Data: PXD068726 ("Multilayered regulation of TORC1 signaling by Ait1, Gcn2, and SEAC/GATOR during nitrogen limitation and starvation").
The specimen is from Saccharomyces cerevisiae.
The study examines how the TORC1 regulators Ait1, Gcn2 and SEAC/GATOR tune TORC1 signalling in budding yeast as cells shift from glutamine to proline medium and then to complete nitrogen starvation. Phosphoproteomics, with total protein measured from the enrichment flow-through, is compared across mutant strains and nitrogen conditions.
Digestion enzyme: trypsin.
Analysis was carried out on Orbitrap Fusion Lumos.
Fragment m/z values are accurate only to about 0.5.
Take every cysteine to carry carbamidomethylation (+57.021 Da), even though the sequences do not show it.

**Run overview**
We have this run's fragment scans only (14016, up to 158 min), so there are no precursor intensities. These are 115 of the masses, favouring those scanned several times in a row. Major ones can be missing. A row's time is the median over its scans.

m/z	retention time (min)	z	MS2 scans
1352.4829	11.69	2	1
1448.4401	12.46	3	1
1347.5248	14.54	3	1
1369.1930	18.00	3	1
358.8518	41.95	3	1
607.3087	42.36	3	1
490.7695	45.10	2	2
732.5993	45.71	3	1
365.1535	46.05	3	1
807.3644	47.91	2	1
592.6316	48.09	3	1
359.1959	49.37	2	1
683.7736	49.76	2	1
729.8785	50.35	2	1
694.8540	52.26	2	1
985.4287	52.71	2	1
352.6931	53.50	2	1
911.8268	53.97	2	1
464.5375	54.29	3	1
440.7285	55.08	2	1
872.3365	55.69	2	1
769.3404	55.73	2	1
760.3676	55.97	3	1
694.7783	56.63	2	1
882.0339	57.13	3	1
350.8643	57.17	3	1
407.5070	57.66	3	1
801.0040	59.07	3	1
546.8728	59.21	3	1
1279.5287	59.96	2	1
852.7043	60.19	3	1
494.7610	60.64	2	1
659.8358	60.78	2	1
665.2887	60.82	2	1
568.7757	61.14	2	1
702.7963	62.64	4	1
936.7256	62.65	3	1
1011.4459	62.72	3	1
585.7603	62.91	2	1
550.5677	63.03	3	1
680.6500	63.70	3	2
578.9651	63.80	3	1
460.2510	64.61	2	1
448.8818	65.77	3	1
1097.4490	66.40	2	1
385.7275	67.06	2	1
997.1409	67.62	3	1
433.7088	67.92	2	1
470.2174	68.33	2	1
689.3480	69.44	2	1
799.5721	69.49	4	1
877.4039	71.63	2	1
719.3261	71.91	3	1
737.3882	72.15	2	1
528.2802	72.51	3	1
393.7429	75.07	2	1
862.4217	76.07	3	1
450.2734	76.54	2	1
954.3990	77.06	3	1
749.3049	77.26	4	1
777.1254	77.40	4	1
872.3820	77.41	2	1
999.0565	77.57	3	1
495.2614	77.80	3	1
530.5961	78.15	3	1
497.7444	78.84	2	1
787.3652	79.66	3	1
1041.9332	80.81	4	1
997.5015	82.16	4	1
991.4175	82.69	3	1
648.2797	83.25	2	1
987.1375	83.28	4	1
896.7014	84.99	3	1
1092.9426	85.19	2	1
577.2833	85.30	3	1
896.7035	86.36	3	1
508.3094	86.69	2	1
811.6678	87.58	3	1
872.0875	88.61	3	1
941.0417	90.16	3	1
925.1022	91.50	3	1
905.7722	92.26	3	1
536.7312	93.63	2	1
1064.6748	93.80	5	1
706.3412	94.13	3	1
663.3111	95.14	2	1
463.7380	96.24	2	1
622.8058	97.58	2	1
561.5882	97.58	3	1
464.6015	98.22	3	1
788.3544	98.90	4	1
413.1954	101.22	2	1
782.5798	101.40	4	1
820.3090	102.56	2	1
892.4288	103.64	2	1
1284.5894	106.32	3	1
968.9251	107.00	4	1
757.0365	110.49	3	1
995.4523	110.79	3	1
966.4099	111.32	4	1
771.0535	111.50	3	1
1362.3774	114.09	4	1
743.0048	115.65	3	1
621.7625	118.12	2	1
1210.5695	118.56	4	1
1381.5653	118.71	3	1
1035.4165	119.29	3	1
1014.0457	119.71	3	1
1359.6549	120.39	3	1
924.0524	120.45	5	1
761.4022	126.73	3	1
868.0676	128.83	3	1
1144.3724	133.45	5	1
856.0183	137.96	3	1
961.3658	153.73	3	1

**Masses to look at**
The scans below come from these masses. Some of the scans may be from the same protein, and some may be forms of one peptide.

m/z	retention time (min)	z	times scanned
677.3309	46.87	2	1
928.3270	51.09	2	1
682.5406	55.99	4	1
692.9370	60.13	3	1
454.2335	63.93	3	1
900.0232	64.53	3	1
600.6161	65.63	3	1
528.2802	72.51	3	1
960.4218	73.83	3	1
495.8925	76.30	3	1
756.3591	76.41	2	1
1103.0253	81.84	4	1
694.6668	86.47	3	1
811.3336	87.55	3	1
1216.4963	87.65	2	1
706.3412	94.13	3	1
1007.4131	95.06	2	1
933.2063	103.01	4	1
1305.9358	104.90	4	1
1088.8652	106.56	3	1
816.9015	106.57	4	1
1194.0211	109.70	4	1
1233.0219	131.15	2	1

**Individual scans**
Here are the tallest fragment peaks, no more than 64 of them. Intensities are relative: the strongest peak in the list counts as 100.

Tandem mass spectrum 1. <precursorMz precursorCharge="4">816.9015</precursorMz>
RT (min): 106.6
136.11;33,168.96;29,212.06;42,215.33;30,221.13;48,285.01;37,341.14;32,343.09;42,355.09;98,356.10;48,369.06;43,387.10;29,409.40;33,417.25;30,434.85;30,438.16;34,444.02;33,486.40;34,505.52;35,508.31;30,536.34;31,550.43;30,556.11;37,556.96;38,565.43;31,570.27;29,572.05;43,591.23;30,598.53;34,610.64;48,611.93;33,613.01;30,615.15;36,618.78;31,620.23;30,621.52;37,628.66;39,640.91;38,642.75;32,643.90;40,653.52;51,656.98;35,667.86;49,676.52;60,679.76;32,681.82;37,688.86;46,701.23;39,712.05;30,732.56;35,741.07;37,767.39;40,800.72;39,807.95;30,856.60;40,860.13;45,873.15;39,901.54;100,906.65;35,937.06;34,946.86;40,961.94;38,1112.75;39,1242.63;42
Peak labels: 341.14: b3 | 387.10: b7^2 | 486.40: b9^2 | 565.43: b11^2 | 676.52: b6 | 1242.63: b12
Putative peptide: LNLHPTPTPGTIIPNPDSS[Phospho]PSSGSPTSSAAQR [doubtful, 25%] or LNLHPTPTPGTIIPNPDSSPSSGS[Phospho]PTSSAAQR [doubtful, 15%] or LNLHPTPTPGTIIPNPDSSPSSGSPTSS[Phospho]AAQR [doubtful, 10%] or LNLHPTPTPGTIIPNPDSSPS[Phospho]SGSPTSSAAQR [doubtful, 10%]
The site of the modification is ambiguous.

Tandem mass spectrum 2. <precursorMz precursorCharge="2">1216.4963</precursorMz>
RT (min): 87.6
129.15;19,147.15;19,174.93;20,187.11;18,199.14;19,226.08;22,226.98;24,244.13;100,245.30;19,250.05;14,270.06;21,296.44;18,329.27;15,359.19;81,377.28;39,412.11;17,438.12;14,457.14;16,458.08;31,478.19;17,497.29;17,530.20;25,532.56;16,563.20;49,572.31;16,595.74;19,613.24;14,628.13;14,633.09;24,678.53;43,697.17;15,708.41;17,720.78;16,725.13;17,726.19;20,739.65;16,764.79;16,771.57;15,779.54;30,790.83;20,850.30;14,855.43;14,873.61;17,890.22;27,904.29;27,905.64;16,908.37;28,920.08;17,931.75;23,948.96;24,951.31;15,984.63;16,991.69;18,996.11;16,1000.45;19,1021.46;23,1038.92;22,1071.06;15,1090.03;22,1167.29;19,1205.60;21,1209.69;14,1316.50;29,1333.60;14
Peak labels: 129.15: y1-18 | 147.15: y1 | 226.08: b2-18 | 244.13: b2 | 359.19: b3 | 377.28: y3 | 458.08: b4 | 563.20: y5 | 572.31: b5 | 678.53: y6 | 908.37: y8 | 1021.46: y9 | 1205.60: y11-98 | 1333.60: y12-98
Putative peptide: NEDVNIDSNQS[Phospho]DIETDGETEK [fairly confident, 85%] or NEDVNIDS[Phospho]NQSDIETDGETEK [doubtful, 15%]
The site of the modification is ambiguous.

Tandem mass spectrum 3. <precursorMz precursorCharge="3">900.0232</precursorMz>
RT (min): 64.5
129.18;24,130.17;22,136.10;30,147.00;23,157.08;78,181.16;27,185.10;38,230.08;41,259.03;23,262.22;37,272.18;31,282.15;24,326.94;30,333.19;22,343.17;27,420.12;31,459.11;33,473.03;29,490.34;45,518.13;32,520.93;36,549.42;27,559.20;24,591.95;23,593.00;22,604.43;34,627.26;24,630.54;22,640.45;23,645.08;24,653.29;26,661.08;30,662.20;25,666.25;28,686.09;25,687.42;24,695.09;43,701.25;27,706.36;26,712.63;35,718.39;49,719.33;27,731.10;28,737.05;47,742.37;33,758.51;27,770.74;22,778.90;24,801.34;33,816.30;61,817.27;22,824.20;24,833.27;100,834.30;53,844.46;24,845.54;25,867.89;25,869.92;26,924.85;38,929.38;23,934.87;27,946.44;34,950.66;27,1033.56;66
Peak labels: 129.18: y1-18 | 147.00: y1 | 157.08: a2 | 185.10: b2 | 262.22: y2 | 272.18: b3 | 490.34: y4 | 604.43: y5 | 718.39: y6 | 719.33: y6 isotope | 833.27: y7 or b15^2 | 844.46: b8-18 | 867.89: b16-18^2 | 929.38: y8-17 | 946.44: y8 | 1033.56: y9
Putative peptide: ALSCGDEESEEDNNDSIDNNNNDK [fairly confident, 90%]

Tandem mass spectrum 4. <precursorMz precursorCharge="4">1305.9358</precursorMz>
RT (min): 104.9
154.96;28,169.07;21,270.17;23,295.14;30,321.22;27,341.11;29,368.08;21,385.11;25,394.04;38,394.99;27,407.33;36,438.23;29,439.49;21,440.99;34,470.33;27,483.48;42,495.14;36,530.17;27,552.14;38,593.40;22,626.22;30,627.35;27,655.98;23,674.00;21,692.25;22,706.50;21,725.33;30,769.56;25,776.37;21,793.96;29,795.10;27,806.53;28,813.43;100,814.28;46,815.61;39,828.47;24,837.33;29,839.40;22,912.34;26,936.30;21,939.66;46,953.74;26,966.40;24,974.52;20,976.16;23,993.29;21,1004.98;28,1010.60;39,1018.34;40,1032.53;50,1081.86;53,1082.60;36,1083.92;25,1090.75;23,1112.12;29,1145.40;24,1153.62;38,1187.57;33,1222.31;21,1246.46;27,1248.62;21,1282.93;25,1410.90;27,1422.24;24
Peak labels: nothing assigned
Putative peptide: unassigned

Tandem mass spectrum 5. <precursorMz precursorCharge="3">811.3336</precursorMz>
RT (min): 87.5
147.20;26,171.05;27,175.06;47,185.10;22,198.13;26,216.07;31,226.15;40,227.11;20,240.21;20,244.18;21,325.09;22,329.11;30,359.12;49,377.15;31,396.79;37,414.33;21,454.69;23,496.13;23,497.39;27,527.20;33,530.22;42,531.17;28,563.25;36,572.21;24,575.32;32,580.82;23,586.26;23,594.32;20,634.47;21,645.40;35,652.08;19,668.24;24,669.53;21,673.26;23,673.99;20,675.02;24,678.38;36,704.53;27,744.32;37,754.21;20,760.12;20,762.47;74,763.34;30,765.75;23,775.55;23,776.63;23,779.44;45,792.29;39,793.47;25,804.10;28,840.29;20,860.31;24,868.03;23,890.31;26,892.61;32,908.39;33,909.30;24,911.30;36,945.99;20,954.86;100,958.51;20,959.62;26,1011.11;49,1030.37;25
Same neutral mass as scan 2, at another charge and at about the same time. Recurring here: scan 2's b2, b3, b5, y1, y3, y5, y6 and y8.
Peak labels: 147.20: y1 | 216.07: a2 | 244.18: b2 | 359.12: b3 | 377.15: y3 | 454.69: y8^2 | 563.25: y5 | 572.21: b5 | 668.24: b6-17 | 678.38: y6 | 779.44: y7 | 908.39: y8 | 909.30: y8 isotope | 954.86: b17-18^2
Putative peptide: NEDVNIDSNQS[Phospho]DIETDGETEK [leaning, 75%] or NEDVNIDS[Phospho]NQSDIETDGETEK [doubtful, 20%]
The site of the modification is ambiguous.

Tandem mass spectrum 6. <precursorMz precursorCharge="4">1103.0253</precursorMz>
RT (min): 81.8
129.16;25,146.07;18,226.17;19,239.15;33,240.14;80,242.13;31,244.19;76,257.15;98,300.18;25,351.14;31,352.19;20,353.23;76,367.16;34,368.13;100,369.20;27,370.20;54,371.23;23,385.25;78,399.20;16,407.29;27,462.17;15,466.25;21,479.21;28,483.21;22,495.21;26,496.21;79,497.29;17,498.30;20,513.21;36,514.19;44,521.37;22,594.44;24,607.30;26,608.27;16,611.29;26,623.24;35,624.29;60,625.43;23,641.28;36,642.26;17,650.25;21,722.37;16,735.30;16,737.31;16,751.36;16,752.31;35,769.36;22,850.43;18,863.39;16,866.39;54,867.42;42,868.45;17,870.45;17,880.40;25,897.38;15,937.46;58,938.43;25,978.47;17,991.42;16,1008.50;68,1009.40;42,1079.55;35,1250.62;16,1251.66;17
Peak labels: 129.16: y1-18 | 226.17: y2-18 | 242.13: b2 | 244.19: y2 | 353.23: b3-17 | 370.20: b3 | 407.29: y3 | 466.25: b4-17 | 483.21: b4 | 498.30: b8^2 | 521.37: y4 | 611.29: b5 | 650.25: y5 | 722.37: b6-17 | 850.43: b7-17 | 866.39: y7 | 937.46: y8 | 938.43: y8 isotope | 978.47: b8-17 | 991.42: y9-17 | 1008.50: y9 | 1009.40: y9 isotope | 1079.55: y10 | 1250.62: y12 | 1251.66: b10
Putative peptide: QLQLQQQQQQQQQQQQQQQQPSDVDNGNAAASEENYPK [fairly confident, 90%]

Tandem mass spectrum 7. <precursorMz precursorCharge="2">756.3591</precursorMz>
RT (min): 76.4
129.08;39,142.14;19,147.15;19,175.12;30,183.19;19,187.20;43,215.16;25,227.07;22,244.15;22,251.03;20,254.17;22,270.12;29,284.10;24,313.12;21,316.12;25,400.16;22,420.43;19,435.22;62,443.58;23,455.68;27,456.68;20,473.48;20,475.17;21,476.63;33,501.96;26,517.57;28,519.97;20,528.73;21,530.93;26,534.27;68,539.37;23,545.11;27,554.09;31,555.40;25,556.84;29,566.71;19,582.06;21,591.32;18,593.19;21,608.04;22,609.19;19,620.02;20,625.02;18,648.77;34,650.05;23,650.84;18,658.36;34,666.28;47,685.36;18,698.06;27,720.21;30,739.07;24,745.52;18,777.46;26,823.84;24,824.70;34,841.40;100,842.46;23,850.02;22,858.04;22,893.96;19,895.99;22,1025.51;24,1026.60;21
Peak labels: 129.08: y1-18 | 147.15: y1 | 187.20: a2 | 215.16: b2 | 244.15: y2-17 | 284.10: b3-18 | 435.22: y4 | 534.27: y5 | 841.40: y8 | 842.46: y8 isotope | 1025.51: y10-98
Putative peptide: ITSSDS[Phospho]PPIVSSNK [fairly confident, 85%] or ITSS[Phospho]DSPPIVSSNK [doubtful, 5%] or ITS[Phospho]SDSPPIVSSNK [doubtful, 5%]
The site of the modification is ambiguous.

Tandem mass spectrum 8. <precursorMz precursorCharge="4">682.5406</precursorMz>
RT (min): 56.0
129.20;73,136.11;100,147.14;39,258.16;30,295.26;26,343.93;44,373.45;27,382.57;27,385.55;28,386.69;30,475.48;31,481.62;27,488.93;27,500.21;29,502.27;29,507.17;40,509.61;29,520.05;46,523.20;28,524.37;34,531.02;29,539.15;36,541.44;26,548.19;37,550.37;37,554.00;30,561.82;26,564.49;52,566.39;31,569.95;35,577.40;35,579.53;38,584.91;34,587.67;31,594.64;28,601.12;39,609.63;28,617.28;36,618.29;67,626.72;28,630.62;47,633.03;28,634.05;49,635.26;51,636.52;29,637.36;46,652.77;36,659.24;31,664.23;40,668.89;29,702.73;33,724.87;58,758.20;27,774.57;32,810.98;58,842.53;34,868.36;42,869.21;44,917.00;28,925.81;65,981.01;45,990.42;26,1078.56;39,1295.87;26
Peak labels: 129.20: y1-18 | 136.11: imm Y | 147.14: y1 | 258.16: y2-18 | 382.57: y6^2 | 502.27: y4-18 or b4-18 | 520.05: y4 or b4 | 579.53: y15^3 | 635.26: y5 or b5 | 724.87: y12^2 | 810.98: y14^2 | 868.36: y15^2 | 925.81: y16^2 | 1078.56: y9
Putative peptide: QNYNDDGANDGDIEKEDAKDDEEK [fairly confident, 90%]

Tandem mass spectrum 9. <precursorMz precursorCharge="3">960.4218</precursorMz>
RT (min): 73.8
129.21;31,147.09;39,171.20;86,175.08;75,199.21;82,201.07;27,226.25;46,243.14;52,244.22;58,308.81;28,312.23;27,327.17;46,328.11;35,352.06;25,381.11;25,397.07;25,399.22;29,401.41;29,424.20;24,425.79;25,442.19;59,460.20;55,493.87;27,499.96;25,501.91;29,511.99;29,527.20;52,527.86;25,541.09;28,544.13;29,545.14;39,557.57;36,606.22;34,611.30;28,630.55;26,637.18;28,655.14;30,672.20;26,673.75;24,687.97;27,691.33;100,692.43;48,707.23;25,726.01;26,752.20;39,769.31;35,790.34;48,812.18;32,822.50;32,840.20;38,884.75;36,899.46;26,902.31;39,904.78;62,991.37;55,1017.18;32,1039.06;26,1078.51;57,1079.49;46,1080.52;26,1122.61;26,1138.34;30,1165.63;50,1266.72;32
Peak labels: 175.08: y1 | 244.22: b2 | 442.19: b4-18 | 460.20: b4 | 691.33: y6 | 692.43: y6 isotope | 707.23: b13^2 | 769.31: y15^2 | 790.34: y7 | 991.37: y9 | 1078.51: y10 | 1079.49: y10 isotope | 1138.34: b22^2 | 1165.63: y11 | 1266.72: y12
Putative peptide: ENTDLPADNEQNAAETSSSNVSGNEER selected as M+1 [fairly confident, 90%]

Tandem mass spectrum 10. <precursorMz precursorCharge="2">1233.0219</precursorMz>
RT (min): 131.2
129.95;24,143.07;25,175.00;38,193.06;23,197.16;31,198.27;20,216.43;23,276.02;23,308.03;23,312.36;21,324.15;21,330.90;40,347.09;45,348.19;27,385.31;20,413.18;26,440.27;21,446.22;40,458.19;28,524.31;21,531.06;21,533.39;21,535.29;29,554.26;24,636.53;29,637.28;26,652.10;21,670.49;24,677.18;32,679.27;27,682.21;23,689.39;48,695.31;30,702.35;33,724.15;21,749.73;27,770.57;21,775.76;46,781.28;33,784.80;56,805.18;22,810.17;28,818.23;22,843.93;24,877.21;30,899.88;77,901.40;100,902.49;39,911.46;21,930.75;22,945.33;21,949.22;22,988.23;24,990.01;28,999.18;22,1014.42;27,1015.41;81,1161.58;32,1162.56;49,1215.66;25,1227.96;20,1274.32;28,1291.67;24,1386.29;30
Peak labels: 175.00: y1 | 193.06: a2 | 276.02: y2 | 308.03: b3 | 347.09: y3 | 446.22: y4 | 689.39: y5 | 818.23: y6 | 901.40: y7-98 | 902.49: y7-98 isotope | 999.18: y7 | 1014.42: y8-98 or y16^2 | 1161.58: y9-98
Putative peptide: GYSENPVENSQFLT[Phospho]EY[Phospho]VATR selected as M+1 [fairly confident, 95%]

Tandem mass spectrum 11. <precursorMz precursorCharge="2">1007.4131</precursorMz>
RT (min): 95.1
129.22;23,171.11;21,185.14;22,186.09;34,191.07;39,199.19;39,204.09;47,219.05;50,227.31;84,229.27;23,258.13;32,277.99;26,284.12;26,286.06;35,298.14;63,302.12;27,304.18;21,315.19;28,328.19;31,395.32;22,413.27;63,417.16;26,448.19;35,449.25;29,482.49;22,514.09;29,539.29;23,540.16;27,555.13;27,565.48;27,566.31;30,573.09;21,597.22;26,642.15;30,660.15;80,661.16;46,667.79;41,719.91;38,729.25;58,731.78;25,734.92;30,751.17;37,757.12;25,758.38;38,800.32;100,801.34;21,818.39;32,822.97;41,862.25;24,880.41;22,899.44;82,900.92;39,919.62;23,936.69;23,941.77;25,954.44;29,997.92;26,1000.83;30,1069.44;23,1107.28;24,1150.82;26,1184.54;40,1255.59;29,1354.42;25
Peak labels: 186.09: y2-18 | 191.07: a2 | 204.09: y2 | 219.05: b2 | 302.12: b3-18 | 315.19: y3-18 | 417.16: b4-18 | 448.19: y4 | 514.09: b5-18 | 660.15: y6 | 729.25: y7-98 | 800.32: y8-98 | 801.34: y8-98 isotope | 899.44: y9-98 | 941.77: y18^2 | 1069.44: y11-98 | 1184.54: y12-98 | 1255.59: y13-98 | 1354.42: b13
Putative peptide: MSTDPEADGIVAS[Phospho]PDDEGK [confident, 99%]

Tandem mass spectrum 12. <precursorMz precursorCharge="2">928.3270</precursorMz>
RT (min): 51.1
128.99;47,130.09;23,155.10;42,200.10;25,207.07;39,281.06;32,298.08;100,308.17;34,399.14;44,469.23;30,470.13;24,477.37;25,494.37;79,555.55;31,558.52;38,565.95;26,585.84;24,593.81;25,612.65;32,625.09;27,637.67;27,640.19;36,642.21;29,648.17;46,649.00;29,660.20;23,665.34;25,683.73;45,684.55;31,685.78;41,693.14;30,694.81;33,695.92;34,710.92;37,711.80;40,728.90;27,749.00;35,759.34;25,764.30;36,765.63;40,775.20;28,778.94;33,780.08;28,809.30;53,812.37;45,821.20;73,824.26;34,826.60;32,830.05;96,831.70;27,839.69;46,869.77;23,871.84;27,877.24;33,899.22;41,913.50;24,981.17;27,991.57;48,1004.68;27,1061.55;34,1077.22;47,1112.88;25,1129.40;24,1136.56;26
Peak labels: nothing assigned
Putative peptide: none found

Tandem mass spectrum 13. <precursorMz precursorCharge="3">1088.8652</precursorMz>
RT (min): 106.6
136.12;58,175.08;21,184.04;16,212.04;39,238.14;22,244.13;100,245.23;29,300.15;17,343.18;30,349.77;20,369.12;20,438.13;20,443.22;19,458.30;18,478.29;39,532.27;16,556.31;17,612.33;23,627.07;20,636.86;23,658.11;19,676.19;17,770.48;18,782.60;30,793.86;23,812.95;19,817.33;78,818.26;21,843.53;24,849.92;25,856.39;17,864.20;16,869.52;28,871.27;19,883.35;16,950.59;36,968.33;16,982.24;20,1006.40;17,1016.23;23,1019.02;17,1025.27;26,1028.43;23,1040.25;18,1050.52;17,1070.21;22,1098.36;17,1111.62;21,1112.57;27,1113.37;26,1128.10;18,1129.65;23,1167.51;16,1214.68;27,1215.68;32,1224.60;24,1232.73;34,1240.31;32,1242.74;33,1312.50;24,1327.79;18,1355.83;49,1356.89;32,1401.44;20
Peak labels: 175.08: y1 | 478.29: b4 | 532.27: y5 | 817.33: y8 | 818.26: y8 isotope | 849.92: y17^2 | 856.39: b8-18 | 1028.43: b10 | 1070.21: y22-98^2 | 1111.62: b11-18 | 1112.57: b22^2 or b11-17 | 1129.65: b11 | 1214.68: y13-98 or a12 | 1215.68: y12 | 1242.74: b12 | 1312.50: y13 | 1327.79: a13 | 1355.83: b13 | 1356.89: b13 isotope
Putative peptide: LNLHPTPTPGTIIPNPDSSPSSGS[Phospho]PTSSAAQR [leaning, 65%] or LNLHPTPTPGTIIPNPDSSPSS[Phospho]GSPTSSAAQR [doubtful, 10%] or LNLHPTPTPGTIIPNPDSS[Phospho]PSSGSPTSSAAQR [doubtful, 10%] or LNLHPTPTPGTIIPNPDSSPS[Phospho]SGSPTSSAAQR [doubtful, 5%]
The site of the modification is ambiguous.

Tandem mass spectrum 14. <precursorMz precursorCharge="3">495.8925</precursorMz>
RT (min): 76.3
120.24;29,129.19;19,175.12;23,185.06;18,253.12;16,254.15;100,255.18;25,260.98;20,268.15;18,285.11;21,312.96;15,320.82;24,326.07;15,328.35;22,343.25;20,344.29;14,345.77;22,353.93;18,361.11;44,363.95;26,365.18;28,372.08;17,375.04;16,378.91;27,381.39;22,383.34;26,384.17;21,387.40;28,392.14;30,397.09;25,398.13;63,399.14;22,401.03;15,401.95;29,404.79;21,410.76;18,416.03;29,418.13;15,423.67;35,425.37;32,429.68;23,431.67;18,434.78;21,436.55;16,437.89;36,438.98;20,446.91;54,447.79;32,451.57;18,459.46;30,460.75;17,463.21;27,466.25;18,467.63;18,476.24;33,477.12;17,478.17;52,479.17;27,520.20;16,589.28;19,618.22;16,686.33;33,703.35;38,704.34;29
Peak labels: 120.24: imm F | 129.19: a1 | 175.12: y1 | 254.15: b2 | 268.15: b4^2 | 361.11: y3 | 392.14: b6^2 | 476.24: y4 | 589.28: y5 | 618.22: b5-18 | 703.35: y6
Putative peptide: RPS[Phospho]NTFNLDADR [leaning, 75%] or RPSNT[Phospho]FNLDADR [doubtful, 20%]
The site of the modification is ambiguous.

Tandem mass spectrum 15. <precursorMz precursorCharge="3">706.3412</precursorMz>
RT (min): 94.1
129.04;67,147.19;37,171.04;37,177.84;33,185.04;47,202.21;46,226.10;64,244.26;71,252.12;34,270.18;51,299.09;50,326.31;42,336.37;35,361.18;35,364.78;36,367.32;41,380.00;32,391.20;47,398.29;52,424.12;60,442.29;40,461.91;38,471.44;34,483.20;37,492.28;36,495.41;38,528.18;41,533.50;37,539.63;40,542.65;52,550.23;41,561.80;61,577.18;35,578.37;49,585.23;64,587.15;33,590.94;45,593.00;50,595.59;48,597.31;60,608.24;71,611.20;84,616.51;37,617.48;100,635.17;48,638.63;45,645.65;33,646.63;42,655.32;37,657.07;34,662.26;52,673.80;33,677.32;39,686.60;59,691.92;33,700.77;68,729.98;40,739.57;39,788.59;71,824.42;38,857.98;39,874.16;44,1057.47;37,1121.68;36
Peak labels: 147.19: y1 | 244.26: y2 | 442.29: y4 | 492.28: y9^2 | 617.48: y11^2 | 662.26: y6 | 673.80: precursor-98^3 | 700.77: precursor-18^3 | 788.59: y14^2
Putative peptide: S[Phospho]SSLSPNMLHHIAGYPTPK [tentative, 40%] or SSSLS[Phospho]PNMLHHIAGYPTPK [doubtful, 25%] or SS[Phospho]SLSPNMLHHIAGYPTPK [doubtful, 20%] or SSS[Phospho]LSPNMLHHIAGYPTPK [doubtful, 10%]
The site of the modification is ambiguous.

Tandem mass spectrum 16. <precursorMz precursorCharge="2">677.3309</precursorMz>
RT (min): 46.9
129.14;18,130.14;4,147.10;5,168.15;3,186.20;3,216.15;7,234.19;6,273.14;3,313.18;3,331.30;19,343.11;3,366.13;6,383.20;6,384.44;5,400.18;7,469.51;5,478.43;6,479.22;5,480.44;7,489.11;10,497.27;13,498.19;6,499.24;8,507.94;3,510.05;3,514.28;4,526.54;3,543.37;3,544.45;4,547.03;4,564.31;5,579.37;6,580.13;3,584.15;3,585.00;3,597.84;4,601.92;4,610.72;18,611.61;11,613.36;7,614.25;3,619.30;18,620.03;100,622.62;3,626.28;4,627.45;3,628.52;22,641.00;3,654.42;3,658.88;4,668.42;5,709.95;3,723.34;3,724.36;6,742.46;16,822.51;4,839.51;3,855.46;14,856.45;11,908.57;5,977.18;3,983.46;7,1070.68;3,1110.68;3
Peak labels: 129.14: y1-18 | 147.10: y1 | 168.15: b2-18 | 186.20: b2 | 216.15: y2-18 | 234.19: y2 | 273.14: b3 | 331.30: y3 | 383.20: b4-18 | 400.18: y4-98 | 497.27: b5-17 | 499.24: y5-98 | 514.28: b5 | 626.28: b6-17 | 628.52: precursor-98^2 | 742.46: y7-98 | 839.51: b8-17 | 855.46: y8-98 | 983.46: y9-98 | 1070.68: y10-98
Putative peptide: QGSKIENVS[Phospho]PSK [confident, 99%]

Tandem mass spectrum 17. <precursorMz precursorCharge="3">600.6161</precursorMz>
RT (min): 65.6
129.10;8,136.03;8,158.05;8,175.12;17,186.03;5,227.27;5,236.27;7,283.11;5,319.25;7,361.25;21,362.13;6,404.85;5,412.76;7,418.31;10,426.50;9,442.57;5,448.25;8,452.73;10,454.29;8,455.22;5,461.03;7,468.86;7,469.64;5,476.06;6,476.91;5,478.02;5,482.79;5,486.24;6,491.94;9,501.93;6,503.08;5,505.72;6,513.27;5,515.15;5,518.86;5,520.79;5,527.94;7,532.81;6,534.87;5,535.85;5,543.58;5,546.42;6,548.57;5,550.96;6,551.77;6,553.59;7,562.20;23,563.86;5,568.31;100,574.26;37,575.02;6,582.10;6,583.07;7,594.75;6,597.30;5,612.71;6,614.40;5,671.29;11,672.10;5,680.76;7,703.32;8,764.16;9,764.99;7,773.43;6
Peak labels: 175.12: y1 | 319.25: b6-98^2 | 361.25: y3 | 362.13: y3 isotope | 448.25: b12-98^3 | 454.29: b4-17 | 671.29: b12-98^2 | 703.32: y6
Putative peptide: GTRRPS[Phospho]NTFNLDADR [tentative, 50%] or GT[Phospho]RRPSNTFNLDADR [doubtful, 30%] or GTRRPSNT[Phospho]FNLDADR [doubtful, 20%]
The site of the modification is ambiguous.

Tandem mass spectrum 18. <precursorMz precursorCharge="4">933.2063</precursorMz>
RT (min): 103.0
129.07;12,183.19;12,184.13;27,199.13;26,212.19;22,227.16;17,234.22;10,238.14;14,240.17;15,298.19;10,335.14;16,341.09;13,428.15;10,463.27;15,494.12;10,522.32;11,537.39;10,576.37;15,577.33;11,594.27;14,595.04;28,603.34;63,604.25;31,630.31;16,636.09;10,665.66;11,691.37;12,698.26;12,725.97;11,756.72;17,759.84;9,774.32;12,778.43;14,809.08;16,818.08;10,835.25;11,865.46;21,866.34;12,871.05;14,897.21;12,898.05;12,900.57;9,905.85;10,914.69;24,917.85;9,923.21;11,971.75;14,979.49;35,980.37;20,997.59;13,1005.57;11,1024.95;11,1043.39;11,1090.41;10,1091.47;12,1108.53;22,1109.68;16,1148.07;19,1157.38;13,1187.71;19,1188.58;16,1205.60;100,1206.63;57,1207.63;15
Peak labels: 184.13: a2 | 212.19: b2 | 234.22: y2 | 335.14: y3 | 463.27: y4 | 576.37: y5 | 603.34: y11^2 | 691.37: y6 | 778.43: y7 | 865.46: y8 | 866.34: y8 isotope | 914.69: b17-98^2 | 979.49: y9 | 980.37: y9 isotope | 1091.47: y10-17 | 1108.53: y10 | 1109.68: y10 isotope | 1157.38: b22-98^2 | 1205.60: y11 | 1206.63: y11 isotope
Putative peptide: NPPAIDNNNKLDHTTLS[Phospho]PISTSIPENSSDLQTSK selected as M+1 [tentative, 40%] or NPPAIDNNNKLDHT[Phospho]TLSPISTSIPENSSDLQTSK selected as M+1 [doubtful, 15%] or NPPAIDNNNKLDHTTLSPIS[Phospho]TSIPENSSDLQTSK selected as M+1 [doubtful, 10%] or NPPAIDNNNKLDHTT[Phospho]LSPISTSIPENSSDLQTSK selected as M+1 [doubtful, 10%]
The site of the modification is ambiguous.

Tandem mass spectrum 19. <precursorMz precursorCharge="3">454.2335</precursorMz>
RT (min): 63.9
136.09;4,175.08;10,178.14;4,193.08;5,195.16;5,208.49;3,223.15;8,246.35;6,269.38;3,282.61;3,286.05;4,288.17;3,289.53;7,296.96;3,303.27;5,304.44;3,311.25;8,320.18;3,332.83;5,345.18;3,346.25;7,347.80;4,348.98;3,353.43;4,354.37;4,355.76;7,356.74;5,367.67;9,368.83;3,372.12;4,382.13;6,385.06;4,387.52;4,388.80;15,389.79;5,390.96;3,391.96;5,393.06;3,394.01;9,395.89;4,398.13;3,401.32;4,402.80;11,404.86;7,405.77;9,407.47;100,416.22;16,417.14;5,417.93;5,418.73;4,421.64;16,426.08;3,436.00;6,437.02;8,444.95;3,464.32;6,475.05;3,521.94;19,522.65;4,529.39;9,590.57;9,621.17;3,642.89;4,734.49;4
Peak labels: 175.08: y1 | 303.27: y2 | 311.25: b5-98^2 | 367.67: b6-98^2 | 394.01: y9^3 | 407.47: b6-18^2 | 416.22: y3 | 417.14: y3 isotope | 421.64: precursor-98^3 | 521.94: y8^2 | 529.39: y4 | 590.57: y9^2 | 734.49: b6-98
Putative peptide: T[Phospho]HDRELILQR [confident, 99%]

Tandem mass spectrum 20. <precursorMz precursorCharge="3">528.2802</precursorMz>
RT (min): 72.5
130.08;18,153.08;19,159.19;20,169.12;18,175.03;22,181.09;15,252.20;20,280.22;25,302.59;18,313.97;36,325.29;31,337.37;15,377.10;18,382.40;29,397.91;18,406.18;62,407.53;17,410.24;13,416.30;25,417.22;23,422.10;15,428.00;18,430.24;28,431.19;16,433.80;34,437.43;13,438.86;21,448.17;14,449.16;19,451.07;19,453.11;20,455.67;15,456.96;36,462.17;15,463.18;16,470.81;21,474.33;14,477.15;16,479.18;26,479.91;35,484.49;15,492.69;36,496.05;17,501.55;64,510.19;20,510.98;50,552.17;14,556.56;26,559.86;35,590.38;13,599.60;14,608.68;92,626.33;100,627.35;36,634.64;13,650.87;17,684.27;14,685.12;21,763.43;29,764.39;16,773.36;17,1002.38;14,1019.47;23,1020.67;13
Peak labels: 169.12: b2-98 | 175.03: y1 | 382.40: y6^2 | 406.18: y10^3 | 416.30: y3 | 430.24: b8-98^2 | 479.18: b8^2 or b9-98^2 | 510.19: y8^2 | 559.86: y9^2 | 608.68: y10^2 | 626.33: y5 | 627.35: y5 isotope | 763.43: y6 | 764.39: y6 isotope | 1019.47: y8
Putative peptide: VS[Phospho]TPVQQHPLLQR [tentative, 60%] or VST[Phospho]PVQQHPLLQR [tentative, 40%]
The site of the modification is ambiguous.

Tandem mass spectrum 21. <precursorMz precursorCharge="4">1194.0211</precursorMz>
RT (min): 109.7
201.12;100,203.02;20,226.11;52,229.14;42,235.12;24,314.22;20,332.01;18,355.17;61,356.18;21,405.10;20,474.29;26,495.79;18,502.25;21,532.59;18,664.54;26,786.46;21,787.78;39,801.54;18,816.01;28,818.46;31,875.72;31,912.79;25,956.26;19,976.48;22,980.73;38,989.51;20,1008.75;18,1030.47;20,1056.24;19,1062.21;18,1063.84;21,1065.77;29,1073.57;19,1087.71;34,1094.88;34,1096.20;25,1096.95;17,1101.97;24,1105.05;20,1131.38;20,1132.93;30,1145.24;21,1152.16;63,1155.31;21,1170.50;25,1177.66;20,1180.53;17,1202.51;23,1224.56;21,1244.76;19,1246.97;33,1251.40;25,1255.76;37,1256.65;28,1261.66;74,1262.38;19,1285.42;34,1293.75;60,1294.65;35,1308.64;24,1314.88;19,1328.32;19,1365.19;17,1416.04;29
Peak labels: nothing assigned
Putative peptide: no confident match

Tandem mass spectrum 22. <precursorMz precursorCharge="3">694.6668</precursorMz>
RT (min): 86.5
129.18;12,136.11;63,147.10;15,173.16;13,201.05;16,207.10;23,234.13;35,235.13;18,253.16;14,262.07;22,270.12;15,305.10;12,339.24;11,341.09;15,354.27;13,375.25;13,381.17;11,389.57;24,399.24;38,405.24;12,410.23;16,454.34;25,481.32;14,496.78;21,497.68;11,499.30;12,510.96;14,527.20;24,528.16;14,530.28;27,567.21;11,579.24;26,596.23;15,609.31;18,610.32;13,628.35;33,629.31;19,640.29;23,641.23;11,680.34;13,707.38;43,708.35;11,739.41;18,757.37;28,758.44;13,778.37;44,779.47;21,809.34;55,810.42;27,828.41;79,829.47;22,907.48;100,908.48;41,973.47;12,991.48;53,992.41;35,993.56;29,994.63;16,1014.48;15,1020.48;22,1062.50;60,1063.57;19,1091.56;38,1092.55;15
Peak labels: 129.18: a1 | 136.11: imm Y | 147.10: y1 | 253.16: b2-17 | 262.07: y2 | 270.12: b2 | 339.24: b3-98 | 354.27: b6^2 | 381.17: y3-18 | 399.24: y3 | 405.24: b8-98^2 | 410.23: b4-98 | 454.34: b8^2 | 481.32: b5-98 | 510.96: b9^2 | 527.20: y5 | 579.24: b5 | 609.31: b6-98 | 628.35: y6 | 707.38: b6 | 708.35: b6 isotope | 757.37: y7 | 758.44: y7 isotope | 778.37: b7 or b14^2 | 828.41: y8 | 829.47: y8 isotope | 973.47: y9-18 | 991.48: y9 | 992.41: y9 isotope | 1020.48: b9 | 1062.50: y10 | 1063.57: y10 isotope | 1091.56: b10 | 1092.55: b10 isotope
Putative peptide: RLS[Phospho]AAQAELAYAETGAHDK [confident, 99%]

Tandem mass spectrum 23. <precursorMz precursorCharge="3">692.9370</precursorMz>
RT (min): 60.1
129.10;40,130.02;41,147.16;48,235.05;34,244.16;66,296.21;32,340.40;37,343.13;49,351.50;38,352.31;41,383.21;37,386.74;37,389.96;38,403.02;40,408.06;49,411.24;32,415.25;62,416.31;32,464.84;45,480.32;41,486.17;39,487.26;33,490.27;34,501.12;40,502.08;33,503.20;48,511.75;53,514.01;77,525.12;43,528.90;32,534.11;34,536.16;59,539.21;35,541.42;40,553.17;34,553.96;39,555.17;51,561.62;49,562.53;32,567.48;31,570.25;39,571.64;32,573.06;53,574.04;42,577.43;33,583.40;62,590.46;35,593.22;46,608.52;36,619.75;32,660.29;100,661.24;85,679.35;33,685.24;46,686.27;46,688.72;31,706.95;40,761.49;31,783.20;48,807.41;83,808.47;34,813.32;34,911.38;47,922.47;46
Peak labels: 129.10: y1-18 | 147.16: y1 | 415.25: y3 | 486.17: y4 | 528.90: b9-98^2 | 570.25: b5-98 | 583.40: y10^2 | 685.24: b6-98 | 783.20: b6 | 807.41: y7 | 808.47: y7 isotope | 813.32: b7-98 | 911.38: b7 | 922.47: y8
Putative peptide: DNRDS[Phospho]DQDQDFSSAHMK selected as M+1 [confident, 99%]

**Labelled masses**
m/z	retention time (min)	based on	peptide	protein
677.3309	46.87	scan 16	QGSKIENVS[Phospho]PSK	SAC7
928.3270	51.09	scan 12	unlabelled	-
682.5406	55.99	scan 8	QNYNDDGANDGDIEKEDAKDDEEK	SAC7
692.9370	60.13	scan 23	DNRDS[Phospho]DQDQDFSSAHMK selected as M+1	SEF1
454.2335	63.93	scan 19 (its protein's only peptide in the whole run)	T[Phospho]HDRELILQR	ISC1 (rests on one peptide)
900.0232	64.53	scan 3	ALSCGDEESEEDNNDSIDNNNNDK	SEF1
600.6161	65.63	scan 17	GTRRPS[Phospho]NTFNLDADR (site uncertain)	PHO91
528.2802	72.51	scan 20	VS[Phospho]TPVQQHPLLQR (site uncertain)	SMY2
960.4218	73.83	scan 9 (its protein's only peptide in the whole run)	ENTDLPADNEQNAAETSSSNVSGNEER selected as M+1	SSY5 (rests on one peptide)
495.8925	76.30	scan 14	RPS[Phospho]NTFNLDADR (site uncertain)	PHO91
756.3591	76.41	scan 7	ITSSDS[Phospho]PPIVSSNK (site uncertain)	SAC7
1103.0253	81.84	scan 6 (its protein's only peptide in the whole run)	QLQLQQQQQQQQQQQQQQQQPSDVDNGNAAASEENYPK	SLT2 (rests on one peptide)
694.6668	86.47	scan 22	RLS[Phospho]AAQAELAYAETGAHDK	GUK1
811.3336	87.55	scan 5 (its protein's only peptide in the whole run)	NEDVNIDSNQS[Phospho]DIETDGETEK (site uncertain)	COG4 (rests on one peptide)
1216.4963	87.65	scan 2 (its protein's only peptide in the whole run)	NEDVNIDSNQS[Phospho]DIETDGETEK (site uncertain)	COG4 (rests on one peptide)
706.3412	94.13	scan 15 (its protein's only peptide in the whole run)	S[Phospho]SSLSPNMLHHIAGYPTPK (site uncertain)	EAF3 (rests on one peptide)
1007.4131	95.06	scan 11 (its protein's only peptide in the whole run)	MSTDPEADGIVAS[Phospho]PDDEGK	RUD3 (rests on one peptide)
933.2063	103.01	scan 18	NPPAIDNNNKLDHTTLS[Phospho]PISTSIPENSSDLQTSK selected as M+1 (only a guess)	SAC7, if the peptide is right
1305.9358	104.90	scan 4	unlabelled	-
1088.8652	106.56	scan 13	LNLHPTPTPGTIIPNPDSSPSSGS[Phospho]PTSSAAQR (site uncertain)	SEF1
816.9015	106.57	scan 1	LNLHPTPTPGTIIPNPDSS[Phospho]PSSGSPTSSAAQR (only a guess)	SEF1, if the peptide is right
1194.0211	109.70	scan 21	unlabelled	-
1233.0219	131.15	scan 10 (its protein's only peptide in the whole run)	GYSENPVENSQFLT[Phospho]EY[Phospho]VATR selected as M+1	SLT2 (rests on one peptide)

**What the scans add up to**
- Scans 3, 13 and 23: 3 peptides of Putative transcription factor SEF1 (SEF1, P34228). These scans cover residues 4-20, 142-173 and 518-541 of its 1148 residues. Scan 1 may belong here too.
- Scans 6 and 10: 2 peptides of Mitogen-activated protein kinase SLT2/MPK1 (SLT2, Q00772). These scans cover residues 177-196 and 372-409 of its 484 residues.
- Scans 7, 8 and 16: 3 peptides of GTPase-activating protein SAC7 (SAC7, P17121). These scans cover residues 8-19, 270-293 and 430-443 of its 654 residues. Scan 18 may belong here too.
- Scans 14 and 17: 2 peptides of Low-affinity phosphate transporter PHO91 (PHO91, P27514). These scans cover residues 290-304 of its 894 residues.